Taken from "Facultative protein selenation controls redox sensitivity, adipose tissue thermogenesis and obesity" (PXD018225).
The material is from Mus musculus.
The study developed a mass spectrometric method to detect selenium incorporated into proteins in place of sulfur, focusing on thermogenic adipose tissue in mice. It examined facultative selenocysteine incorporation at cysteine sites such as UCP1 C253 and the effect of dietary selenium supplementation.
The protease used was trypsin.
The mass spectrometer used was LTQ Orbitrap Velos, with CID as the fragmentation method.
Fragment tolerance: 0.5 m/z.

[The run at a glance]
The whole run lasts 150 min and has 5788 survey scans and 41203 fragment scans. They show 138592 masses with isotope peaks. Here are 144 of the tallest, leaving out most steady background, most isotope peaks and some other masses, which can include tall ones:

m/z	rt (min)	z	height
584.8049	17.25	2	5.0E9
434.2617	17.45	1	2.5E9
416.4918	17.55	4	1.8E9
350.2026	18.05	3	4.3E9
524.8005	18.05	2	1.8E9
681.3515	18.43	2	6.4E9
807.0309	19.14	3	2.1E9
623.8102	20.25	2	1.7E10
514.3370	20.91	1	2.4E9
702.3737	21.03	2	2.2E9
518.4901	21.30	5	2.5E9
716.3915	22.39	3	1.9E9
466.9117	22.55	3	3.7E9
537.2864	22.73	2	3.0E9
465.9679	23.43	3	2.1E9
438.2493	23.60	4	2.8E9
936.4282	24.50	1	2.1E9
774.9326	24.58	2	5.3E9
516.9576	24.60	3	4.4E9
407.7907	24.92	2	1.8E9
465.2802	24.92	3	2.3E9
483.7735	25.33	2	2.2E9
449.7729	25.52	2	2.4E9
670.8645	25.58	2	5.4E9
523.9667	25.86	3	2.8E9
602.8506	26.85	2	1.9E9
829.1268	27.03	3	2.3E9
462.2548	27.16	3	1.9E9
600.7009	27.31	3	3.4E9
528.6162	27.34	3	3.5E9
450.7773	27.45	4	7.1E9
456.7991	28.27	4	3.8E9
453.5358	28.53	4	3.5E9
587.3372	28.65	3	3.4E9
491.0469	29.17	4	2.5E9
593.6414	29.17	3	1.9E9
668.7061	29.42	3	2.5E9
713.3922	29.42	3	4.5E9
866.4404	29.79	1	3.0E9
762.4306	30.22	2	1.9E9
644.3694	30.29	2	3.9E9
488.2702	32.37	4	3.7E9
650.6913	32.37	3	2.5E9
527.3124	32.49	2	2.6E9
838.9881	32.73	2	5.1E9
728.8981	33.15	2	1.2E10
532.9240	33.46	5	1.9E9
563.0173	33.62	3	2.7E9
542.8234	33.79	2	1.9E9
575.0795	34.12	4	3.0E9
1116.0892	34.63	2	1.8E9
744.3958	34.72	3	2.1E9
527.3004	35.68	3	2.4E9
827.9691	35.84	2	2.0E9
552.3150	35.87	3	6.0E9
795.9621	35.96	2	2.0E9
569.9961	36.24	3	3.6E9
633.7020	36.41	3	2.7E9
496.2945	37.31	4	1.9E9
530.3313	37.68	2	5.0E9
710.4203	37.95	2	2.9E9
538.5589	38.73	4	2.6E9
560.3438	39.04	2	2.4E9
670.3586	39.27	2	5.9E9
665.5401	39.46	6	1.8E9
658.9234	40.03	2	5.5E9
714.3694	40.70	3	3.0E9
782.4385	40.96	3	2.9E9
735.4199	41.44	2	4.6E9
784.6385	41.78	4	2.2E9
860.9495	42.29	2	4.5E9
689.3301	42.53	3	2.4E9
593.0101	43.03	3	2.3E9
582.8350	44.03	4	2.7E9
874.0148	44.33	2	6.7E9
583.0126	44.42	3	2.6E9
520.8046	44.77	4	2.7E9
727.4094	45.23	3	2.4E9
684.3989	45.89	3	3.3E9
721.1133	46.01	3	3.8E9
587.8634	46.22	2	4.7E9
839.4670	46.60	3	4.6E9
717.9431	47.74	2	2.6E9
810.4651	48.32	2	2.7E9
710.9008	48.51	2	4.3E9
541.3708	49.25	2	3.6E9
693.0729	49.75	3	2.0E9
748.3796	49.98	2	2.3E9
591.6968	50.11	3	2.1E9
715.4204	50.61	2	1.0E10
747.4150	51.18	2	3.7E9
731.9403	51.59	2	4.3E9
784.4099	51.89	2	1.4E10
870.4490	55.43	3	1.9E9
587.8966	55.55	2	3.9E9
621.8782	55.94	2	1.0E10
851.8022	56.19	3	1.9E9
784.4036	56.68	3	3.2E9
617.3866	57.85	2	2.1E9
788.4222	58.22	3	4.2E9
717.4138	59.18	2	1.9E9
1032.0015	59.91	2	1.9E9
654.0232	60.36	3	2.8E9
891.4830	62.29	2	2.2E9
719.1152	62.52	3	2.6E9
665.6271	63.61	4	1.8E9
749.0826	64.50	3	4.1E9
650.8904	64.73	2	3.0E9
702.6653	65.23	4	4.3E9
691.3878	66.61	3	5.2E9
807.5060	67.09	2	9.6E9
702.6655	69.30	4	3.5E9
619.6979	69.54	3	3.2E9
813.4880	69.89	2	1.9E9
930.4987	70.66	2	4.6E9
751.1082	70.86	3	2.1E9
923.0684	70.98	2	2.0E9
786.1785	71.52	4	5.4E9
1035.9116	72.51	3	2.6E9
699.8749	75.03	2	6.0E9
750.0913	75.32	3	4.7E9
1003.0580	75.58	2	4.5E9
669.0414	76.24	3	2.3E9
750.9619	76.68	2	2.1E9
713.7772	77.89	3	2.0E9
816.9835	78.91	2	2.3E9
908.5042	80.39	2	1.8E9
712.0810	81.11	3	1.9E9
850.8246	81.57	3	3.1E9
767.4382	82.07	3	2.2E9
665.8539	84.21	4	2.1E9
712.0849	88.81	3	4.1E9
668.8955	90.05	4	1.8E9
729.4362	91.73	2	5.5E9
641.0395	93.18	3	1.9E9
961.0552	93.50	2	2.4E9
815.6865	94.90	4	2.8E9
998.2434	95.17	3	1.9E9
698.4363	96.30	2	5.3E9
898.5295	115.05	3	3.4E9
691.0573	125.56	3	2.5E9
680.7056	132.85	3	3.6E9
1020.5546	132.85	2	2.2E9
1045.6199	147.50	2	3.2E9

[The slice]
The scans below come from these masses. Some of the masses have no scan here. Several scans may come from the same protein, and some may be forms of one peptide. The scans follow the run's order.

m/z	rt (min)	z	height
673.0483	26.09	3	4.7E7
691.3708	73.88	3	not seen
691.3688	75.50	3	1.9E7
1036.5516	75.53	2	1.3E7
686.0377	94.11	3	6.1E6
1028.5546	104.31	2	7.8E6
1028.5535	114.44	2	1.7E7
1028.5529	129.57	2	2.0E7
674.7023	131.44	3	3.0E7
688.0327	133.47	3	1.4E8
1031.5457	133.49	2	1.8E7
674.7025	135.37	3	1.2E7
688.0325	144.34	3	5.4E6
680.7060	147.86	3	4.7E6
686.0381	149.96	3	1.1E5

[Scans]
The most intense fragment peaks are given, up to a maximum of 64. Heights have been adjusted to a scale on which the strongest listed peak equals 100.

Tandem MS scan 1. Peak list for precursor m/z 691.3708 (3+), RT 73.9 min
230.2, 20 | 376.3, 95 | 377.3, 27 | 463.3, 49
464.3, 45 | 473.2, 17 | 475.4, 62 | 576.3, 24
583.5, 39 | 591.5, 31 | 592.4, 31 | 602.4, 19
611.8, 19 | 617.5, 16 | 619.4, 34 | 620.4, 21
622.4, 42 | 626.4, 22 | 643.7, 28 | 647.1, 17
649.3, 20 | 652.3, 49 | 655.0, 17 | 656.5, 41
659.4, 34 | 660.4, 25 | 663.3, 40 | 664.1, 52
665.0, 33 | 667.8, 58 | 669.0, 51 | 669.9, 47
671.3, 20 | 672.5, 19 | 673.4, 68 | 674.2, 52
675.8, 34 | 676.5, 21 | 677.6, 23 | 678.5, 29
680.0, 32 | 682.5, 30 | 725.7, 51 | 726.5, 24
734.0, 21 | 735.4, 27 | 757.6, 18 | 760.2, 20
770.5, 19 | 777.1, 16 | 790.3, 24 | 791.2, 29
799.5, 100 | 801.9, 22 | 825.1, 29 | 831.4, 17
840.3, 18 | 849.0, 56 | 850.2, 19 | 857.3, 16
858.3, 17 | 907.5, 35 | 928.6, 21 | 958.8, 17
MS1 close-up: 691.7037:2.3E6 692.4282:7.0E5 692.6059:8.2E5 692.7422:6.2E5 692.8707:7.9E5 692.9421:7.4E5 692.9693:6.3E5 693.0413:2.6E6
Peak identities:
y1: 376.3
y2: 475.4
y3: 622.4
y4: 735.4
y6: 907.5
y10 2+: 677.6
y12 2+: 770.5
b9 2+: 583.5
b10 2+: 611.8
b12 2+: 725.7
b13 2+: 799.5
b14 2+: 849.0
b4-H2O: 602.4
y1 iso1: 377.3
Sequences that fit:
* [TMT6plex]-TAMSVM[Oxidation]ADLGDLM[Oxidation]VK[TMT6plex]	very high

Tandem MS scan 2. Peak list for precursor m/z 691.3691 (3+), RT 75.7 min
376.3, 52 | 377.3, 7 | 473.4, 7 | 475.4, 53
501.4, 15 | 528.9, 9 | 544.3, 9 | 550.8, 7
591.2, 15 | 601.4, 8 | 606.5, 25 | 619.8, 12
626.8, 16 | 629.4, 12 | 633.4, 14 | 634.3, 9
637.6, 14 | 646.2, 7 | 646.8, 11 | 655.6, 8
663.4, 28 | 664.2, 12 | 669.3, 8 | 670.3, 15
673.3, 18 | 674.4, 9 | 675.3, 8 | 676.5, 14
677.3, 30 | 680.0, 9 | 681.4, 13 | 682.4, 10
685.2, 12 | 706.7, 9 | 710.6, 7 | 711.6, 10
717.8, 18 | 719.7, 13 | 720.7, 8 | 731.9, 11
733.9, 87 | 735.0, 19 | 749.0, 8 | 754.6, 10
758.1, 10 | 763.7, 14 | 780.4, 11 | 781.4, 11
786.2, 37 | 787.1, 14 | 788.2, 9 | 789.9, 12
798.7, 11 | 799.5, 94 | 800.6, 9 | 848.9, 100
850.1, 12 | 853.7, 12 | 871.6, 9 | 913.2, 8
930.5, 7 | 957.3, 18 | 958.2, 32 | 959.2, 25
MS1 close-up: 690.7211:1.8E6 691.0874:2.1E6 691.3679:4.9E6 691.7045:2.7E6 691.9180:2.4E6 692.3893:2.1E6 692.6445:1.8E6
The same precursor as scan 1, but 2 min later. A modification may sit on another residue here, which would move the fragments between the two sites. Shared peaks include scan 1's b13 2+, b14 2+, y1 and y2.
Peak identities:
y1: 376.3
y2: 475.4
y3: 606.5
y10 2+: 669.3
y14 2+: 871.6
b9 2+: 591.2
b10 2+: 619.8
b11 2+: 677.3
b12 2+: 733.9
b13 2+: 799.5
b14 2+: 848.9
y1 iso1: 377.3
Sequences that fit:
* [TMT6plex]-TAM[Oxidation]SVM[Oxidation]ADLGDLMVK[TMT6plex]	high

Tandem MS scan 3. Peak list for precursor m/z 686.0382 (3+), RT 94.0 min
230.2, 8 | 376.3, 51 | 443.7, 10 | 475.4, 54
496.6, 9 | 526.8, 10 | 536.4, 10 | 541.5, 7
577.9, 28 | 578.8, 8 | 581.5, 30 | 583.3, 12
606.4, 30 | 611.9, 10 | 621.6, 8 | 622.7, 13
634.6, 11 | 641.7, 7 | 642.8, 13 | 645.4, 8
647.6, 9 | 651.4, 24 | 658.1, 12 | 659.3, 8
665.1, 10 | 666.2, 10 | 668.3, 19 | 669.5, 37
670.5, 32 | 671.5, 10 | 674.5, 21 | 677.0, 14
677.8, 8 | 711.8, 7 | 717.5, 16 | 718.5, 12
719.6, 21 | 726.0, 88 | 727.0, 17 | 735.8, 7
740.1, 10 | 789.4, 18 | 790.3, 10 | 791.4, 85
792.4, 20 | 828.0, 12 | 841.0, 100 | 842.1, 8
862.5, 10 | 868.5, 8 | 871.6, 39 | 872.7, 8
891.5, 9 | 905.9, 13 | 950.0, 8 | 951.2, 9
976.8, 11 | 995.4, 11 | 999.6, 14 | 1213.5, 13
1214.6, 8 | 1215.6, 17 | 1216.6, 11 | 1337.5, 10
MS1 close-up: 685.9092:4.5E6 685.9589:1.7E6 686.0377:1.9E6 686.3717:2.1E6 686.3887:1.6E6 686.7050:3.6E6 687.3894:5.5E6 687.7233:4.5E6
Against scan 2, the neutral mass is about 15.99 Da lighter. Recurring here: that scan's y1, y2 and y3. Shifted by that mass, divided by the ion's charge: scan 2's b9 2+ to 583.3, b10 2+ to 611.9, b11 2+ to 669.5, b12 2+ to 726.0, b13 2+ to 791.4.
Peak identities:
y1: 376.3
y2: 475.4
y3: 606.4
y4: 719.6
y6: 891.5
y13 2+: 828.0
b8 2+: 526.8
b9 2+: 583.3
b10 2+: 611.9
b11: 1337.5
b11 2+: 669.5
b12 2+: 726.0
b13 2+: 791.4
b14 2+: 841.0
Sequences that fit:
* [TMT6plex]-TAM[Oxidation]SVMADLGDLMVK[TMT6plex]	high

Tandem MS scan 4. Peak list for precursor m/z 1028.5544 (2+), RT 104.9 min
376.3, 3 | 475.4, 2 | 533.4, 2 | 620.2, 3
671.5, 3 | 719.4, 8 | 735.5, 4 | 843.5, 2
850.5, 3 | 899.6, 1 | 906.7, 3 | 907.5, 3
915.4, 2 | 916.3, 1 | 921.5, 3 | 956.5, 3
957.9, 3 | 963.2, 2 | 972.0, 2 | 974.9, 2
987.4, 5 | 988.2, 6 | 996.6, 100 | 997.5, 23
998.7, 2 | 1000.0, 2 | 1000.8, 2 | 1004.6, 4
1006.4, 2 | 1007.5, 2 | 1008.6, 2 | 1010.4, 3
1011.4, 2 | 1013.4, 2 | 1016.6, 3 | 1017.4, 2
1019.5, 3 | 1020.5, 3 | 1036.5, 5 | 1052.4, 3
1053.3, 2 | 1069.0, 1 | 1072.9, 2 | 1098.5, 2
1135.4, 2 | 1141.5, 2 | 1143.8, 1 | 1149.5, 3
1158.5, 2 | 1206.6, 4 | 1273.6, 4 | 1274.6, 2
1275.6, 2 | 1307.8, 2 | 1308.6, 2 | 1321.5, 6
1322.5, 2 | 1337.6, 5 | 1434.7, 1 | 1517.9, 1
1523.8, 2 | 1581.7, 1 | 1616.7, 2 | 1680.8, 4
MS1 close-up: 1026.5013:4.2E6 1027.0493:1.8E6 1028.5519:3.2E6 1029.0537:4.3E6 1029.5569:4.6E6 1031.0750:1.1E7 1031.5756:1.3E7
Against scan 1, the neutral mass is about 16.00 Da lighter. Recurring here: that scan's y1, y4 and y6.
Peak identities:
y1: 376.3
y4: 735.5
y6: 907.5
y7: 1020.5
y10: 1337.6
y12: 1523.8
b3: 533.4
b4: 620.2
b5: 719.4
b7: 921.5
b8: 1036.5
b9: 1149.5
b11: 1321.5
b12: 1434.7
b13: 1581.7
b14: 1680.8
b11 iso1: 1322.5
Sequences that fit:
* [TMT6plex]-TAMSVMADLGDLM[Oxidation]VK[TMT6plex]	very high

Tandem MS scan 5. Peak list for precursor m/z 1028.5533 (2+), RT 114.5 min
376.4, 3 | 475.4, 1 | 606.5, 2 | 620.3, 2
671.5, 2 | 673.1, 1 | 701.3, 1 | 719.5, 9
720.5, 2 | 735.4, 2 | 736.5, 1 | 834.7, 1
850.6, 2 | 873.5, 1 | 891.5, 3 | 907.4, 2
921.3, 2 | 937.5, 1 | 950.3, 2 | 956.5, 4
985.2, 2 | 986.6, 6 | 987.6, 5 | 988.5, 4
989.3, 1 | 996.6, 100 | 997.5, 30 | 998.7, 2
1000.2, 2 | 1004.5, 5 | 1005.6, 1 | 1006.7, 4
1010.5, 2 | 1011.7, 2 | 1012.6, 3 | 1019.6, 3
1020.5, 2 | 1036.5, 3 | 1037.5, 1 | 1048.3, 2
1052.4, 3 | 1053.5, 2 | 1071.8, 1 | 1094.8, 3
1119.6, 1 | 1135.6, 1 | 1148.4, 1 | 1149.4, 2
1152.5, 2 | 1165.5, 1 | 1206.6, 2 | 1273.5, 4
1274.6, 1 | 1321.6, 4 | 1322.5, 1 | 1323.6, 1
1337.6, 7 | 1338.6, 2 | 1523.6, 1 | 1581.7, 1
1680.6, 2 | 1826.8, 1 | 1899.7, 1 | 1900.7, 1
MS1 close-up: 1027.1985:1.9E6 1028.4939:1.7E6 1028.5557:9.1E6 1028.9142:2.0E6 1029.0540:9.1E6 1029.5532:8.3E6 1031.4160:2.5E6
Same neutral mass as scan 3, in a different charge state, but 20 min later. Shared peaks include that scan's b11, y1, y4 and y6.
Peak identities:
y1: 376.4
y4: 719.5
y6: 891.5
y7: 1004.5
y10: 1321.6
b5: 735.4
b8: 1052.4
b11: 1337.6
b14: 1680.6
y7-H2O: 986.6
precursor-H2O 2+: 1019.6
y4 iso1: 720.5
y7 iso1: 1005.6
b8 iso1: 1053.5
y10 iso1: 1322.5
b11 iso1: 1338.6
Sequences that fit:
* [TMT6plex]-TAM[Oxidation]SVMADLGDLMVK[TMT6plex]	moderate
* [TMT6plex]-TAMSVMADLGDLM[Oxidation]VK[TMT6plex]	very low
These differ only in where the modification sits.

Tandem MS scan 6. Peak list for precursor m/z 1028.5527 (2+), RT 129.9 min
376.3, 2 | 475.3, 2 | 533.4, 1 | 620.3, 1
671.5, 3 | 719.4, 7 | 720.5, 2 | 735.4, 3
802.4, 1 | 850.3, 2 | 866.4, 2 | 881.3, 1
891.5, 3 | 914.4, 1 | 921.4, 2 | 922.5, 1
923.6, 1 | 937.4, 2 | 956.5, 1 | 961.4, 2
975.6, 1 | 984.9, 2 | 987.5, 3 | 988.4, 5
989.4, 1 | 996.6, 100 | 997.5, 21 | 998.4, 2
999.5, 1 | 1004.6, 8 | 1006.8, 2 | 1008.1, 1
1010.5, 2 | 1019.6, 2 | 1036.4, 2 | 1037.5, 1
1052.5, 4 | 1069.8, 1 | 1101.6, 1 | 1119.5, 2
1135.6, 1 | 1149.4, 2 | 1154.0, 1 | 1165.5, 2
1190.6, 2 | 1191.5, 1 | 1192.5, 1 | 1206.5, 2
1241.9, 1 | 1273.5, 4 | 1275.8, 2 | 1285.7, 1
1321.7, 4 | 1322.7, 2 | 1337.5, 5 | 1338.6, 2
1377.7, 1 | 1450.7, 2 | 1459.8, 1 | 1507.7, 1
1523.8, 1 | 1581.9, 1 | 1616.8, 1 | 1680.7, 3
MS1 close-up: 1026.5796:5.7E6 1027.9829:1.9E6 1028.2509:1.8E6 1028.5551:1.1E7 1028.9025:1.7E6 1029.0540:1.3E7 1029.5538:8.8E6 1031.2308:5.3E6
The same neutral mass as scan 3, in a different charge state, but 36 min later. Shared peaks include scan 3's b11, y1, y2, y4 and y6.
Peak identities:
y1: 376.3
y2: 475.3
y4: 719.4
y6: 891.5
y7: 1004.6
y8: 1119.5
y9: 1190.6
y10: 1321.7
b5: 735.4
b8: 1052.5
b11: 1337.5
b14: 1680.7
y7-NH3: 987.5
y4 iso1: 720.5
y9 iso1: 1191.5
y10 iso1: 1322.7
b11 iso1: 1338.6
Sequences that fit:
* [TMT6plex]-TAM[Oxidation]SVMADLGDLMVK[TMT6plex]	high
* [TMT6plex]-TAMSVM[Oxidation]ADLGDLMVK[TMT6plex]	very low
These differ only in where the modification sits.

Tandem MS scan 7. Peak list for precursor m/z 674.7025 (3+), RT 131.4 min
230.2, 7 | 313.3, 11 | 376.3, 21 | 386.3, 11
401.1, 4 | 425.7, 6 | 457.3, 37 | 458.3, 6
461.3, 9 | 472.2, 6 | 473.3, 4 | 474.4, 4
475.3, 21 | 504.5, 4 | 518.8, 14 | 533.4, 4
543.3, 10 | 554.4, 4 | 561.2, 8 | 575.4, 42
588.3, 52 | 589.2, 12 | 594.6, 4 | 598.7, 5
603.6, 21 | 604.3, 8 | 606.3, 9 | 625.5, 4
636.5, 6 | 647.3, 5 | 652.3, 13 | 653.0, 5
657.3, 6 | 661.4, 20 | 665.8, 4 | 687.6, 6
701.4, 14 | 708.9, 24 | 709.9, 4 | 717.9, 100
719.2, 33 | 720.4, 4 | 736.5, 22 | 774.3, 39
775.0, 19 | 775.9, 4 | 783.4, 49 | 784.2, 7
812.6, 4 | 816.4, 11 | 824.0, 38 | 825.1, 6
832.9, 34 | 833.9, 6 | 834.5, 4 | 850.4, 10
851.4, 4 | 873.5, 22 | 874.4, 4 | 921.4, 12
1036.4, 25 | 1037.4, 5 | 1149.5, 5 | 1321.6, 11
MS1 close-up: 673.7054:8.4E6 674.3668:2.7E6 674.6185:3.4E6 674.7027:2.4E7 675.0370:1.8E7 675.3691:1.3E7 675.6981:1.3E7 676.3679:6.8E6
Peak identities: no ion series assigned
Sequences that fit: unassigned

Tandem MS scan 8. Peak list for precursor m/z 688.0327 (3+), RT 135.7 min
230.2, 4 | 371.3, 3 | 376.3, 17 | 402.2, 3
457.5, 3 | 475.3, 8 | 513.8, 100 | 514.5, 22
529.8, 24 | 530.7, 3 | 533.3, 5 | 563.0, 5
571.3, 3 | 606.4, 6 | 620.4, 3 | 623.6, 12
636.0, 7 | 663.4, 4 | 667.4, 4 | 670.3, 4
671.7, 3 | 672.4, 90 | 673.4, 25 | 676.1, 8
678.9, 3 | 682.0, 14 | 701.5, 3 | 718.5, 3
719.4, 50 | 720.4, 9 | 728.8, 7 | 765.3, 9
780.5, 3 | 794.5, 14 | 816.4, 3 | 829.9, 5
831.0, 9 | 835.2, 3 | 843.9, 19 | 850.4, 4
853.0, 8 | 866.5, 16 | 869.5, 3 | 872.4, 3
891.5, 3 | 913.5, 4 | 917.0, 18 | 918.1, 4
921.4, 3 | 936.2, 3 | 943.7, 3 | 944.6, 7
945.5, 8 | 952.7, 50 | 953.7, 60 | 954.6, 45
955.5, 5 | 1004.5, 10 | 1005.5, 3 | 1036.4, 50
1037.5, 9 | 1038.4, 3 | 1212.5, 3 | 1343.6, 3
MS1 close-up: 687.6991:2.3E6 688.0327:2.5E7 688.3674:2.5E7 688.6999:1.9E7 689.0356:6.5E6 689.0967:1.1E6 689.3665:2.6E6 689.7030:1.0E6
Compared with scan 4, this peptide measures about 5.98 Da heavier. The peaks in common include that scan's b3, b4, b7, b8 and y1. Moved by the same mass: scan 4's y6 to 913.5.
Peak identities:
y1: 376.3
y2: 475.3
y3: 606.4
y6: 913.5
y7 2+: 513.8
y8 2+: 571.3
y9: 1212.5
y12 2+: 765.3
y13 2+: 831.0
y14 2+: 866.5
b2: 402.2
b3: 533.3
b4: 620.4
b6: 850.4
b7: 921.4
b8: 1036.4
b12 2+: 728.8
b13 2+: 794.5
b14 2+: 843.9
y10 2+ or b11 2+: 672.4
y4 or b5: 719.4
precursor-H2O 3+: 682.0
b8 iso1: 1037.5
Sequences that fit:
* [TMT6plex]-TAMSVMADLGDLMVK[TMT6plex] + a sodium ion in place of a proton (+21.982 Da) (site open)	high

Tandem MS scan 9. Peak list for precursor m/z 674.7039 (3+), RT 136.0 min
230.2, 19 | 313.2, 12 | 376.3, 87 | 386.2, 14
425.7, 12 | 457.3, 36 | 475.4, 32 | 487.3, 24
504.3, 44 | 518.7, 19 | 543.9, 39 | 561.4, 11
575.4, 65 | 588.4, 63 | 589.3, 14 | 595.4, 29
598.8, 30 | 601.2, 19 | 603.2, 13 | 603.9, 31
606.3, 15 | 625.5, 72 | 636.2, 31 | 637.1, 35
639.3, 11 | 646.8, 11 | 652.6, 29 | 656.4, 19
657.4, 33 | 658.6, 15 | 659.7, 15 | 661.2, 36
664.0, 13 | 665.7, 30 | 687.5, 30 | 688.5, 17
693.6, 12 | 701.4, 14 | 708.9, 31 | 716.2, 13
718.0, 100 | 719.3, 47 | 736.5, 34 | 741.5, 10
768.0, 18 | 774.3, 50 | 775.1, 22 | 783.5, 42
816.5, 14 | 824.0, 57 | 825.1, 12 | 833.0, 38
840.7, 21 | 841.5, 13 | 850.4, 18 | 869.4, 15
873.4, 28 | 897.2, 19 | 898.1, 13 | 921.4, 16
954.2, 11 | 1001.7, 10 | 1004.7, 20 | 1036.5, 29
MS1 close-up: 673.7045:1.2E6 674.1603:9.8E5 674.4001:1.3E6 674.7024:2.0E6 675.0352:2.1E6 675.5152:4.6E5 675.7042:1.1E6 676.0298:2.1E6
Peak identities: no ion series assigned
Sequences that fit: unassigned

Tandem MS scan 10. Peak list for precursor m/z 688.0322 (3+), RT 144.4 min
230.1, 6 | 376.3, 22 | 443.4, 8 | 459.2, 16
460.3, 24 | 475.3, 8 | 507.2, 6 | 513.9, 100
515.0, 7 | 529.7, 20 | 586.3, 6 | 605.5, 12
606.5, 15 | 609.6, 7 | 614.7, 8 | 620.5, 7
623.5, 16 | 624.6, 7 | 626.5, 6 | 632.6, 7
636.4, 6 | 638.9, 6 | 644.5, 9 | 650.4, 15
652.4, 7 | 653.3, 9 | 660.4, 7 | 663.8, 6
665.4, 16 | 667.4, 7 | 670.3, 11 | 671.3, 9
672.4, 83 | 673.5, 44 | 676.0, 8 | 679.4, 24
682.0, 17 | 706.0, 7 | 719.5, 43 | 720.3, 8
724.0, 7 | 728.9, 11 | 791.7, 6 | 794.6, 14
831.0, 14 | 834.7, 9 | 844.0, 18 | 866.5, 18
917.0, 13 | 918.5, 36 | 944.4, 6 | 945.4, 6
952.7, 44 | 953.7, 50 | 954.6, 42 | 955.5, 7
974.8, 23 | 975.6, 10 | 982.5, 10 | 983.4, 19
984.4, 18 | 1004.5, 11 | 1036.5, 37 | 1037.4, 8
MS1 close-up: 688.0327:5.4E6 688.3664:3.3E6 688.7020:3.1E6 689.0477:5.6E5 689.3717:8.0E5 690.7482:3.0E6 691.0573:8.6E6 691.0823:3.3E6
The same precursor as scan 8, but 9 min later. Shared peaks include scan 8's b13 2+, b14 2+, y1, y2, y3, y7 2+, y13 2+ and y14 2+.
Peak identities:
y1: 376.3
y2: 475.3
y3: 606.5
y7 2+: 513.9
y13 2+: 831.0
y14 2+: 866.5
b4: 620.5
b8: 1036.5
b12 2+: 728.9
b13 2+: 794.6
b14 2+: 844.0
y10 2+ or b11 2+: 672.4
y4 or b5: 719.5
precursor-H2O 3+: 682.0
b8 iso1: 1037.4
Sequences that fit:
* [TMT6plex]-TAMSVMADLGDLMVK[TMT6plex] and a sodium ion in place of a proton (+21.982 Da), position not fixed by the fragments	high

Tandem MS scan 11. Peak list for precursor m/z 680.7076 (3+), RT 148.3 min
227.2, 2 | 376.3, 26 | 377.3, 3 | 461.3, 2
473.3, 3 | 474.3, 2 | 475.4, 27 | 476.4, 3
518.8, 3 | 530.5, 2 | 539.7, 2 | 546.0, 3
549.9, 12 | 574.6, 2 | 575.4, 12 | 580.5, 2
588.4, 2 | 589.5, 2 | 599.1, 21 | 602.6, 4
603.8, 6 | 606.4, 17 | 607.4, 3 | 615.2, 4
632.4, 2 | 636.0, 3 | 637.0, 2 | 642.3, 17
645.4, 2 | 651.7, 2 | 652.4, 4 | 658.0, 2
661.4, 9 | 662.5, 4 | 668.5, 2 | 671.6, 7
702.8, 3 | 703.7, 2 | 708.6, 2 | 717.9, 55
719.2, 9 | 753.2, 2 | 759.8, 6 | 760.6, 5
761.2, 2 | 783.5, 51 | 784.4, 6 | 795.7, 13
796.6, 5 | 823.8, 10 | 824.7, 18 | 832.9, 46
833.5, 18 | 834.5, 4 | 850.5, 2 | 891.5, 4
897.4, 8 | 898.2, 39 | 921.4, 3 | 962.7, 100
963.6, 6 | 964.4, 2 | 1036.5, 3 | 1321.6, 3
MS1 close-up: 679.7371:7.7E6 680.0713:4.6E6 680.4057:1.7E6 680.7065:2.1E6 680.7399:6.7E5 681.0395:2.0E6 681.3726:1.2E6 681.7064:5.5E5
Compared with scan 6, the neutral mass is about 15.99 Da lighter. Recurring here: scan 6's y1, y2 and y6. Shifted by that mass: scan 6's b5 to 719.2, b8 to 1036.5.
Peak identities:
y1: 376.3
y2: 475.4
y3: 606.4
y6: 891.5
b5: 719.2
b6: 850.5
b7: 921.4
b8: 1036.5
b8 2+: 518.8
b9 2+: 575.4
b10 2+: 603.8
b12 2+: 717.9
b13 2+: 783.5
b14 2+: 832.9
y3-H2O: 588.4
b14-H2O 2+: 823.8
b11 2+ or y10 2+: 661.4
y1 iso1: 377.3
y2 iso1: 476.4
y3 iso1: 607.4
Sequences that fit:
* [TMT6plex]-TAMSVMADLGDLMVK[TMT6plex]	very high

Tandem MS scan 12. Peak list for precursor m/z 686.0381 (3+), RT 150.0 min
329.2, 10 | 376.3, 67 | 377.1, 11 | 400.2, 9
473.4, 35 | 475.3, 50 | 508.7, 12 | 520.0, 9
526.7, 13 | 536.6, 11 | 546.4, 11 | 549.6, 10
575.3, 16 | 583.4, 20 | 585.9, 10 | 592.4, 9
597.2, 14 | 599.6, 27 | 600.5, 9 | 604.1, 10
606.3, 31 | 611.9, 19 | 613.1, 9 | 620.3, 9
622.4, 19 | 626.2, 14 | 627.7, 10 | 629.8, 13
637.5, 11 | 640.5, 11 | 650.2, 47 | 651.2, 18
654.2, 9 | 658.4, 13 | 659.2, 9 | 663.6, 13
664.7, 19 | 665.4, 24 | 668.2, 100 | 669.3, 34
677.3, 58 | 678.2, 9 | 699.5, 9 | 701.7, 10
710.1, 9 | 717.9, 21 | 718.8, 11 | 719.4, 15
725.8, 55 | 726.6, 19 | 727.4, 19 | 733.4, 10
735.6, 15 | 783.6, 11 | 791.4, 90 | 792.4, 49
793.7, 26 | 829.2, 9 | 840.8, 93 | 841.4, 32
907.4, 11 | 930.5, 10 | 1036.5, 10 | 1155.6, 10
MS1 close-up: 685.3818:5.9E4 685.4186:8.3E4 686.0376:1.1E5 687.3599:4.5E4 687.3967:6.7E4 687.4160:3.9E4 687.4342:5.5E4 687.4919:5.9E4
Peak identities:
y1: 376.3
y2: 475.3
y3: 622.4
y4: 735.6
y6: 907.4
b4: 620.3
b5: 719.4
b8: 1036.5
b9 2+: 575.3
b12 2+: 717.9
b13 2+: 791.4
b14 2+: 840.8
y9 2+ or b10 2+: 604.1
y1 iso1: 377.1
Sequences that fit:
* [TMT6plex]-TAMSVMADLGDLM[Oxidation]VK[TMT6plex]	very low
* [TMT6plex]-TAM[Oxidation]SVMADLGDLMVK[TMT6plex]	very low
* [TMT6plex]-TAMSVM[Oxidation]ADLGDLMVK[TMT6plex]	very low
These differ only in where the modification sits.

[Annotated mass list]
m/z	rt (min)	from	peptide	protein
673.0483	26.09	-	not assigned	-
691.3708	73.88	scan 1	[TMT6plex]-TAMSVM[Oxidation]ADLGDLM[Oxidation]VK[TMT6plex]	Agpat2
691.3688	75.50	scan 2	[TMT6plex]-TAM[Oxidation]SVM[Oxidation]ADLGDLMVK[TMT6plex]	Agpat2
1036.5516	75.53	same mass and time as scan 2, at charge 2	[TMT6plex]-TAM[Oxidation]SVM[Oxidation]ADLGDLMVK[TMT6plex]	Agpat2
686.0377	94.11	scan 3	[TMT6plex]-TAM[Oxidation]SVMADLGDLMVK[TMT6plex]	Agpat2
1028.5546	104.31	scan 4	[TMT6plex]-TAMSVMADLGDLM[Oxidation]VK[TMT6plex]	Agpat2
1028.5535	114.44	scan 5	[TMT6plex]-TAM[Oxidation]SVMADLGDLMVK[TMT6plex] (site uncertain)	Agpat2
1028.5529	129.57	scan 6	[TMT6plex]-TAM[Oxidation]SVMADLGDLMVK[TMT6plex] (site uncertain)	Agpat2
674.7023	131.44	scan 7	not assigned	-
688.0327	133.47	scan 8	[TMT6plex]-TAMSVMADLGDLMVK[TMT6plex], carrying a sodium ion in place of a proton (+21.982 Da) at an undetermined site	Agpat2
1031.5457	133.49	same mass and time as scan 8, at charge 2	[TMT6plex]-TAMSVMADLGDLMVK[TMT6plex] and a sodium ion in place of a proton (+21.982 Da), position not fixed by the fragments	Agpat2
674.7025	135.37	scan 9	not assigned	-
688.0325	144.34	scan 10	[TMT6plex]-TAMSVMADLGDLMVK[TMT6plex] + a sodium ion in place of a proton (+21.982 Da) (site open)	Agpat2
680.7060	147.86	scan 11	[TMT6plex]-TAMSVMADLGDLMVK[TMT6plex]	Agpat2
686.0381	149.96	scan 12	[TMT6plex]-TAMSVMADLGDLM[Oxidation]VK[TMT6plex] (site uncertain)	Agpat2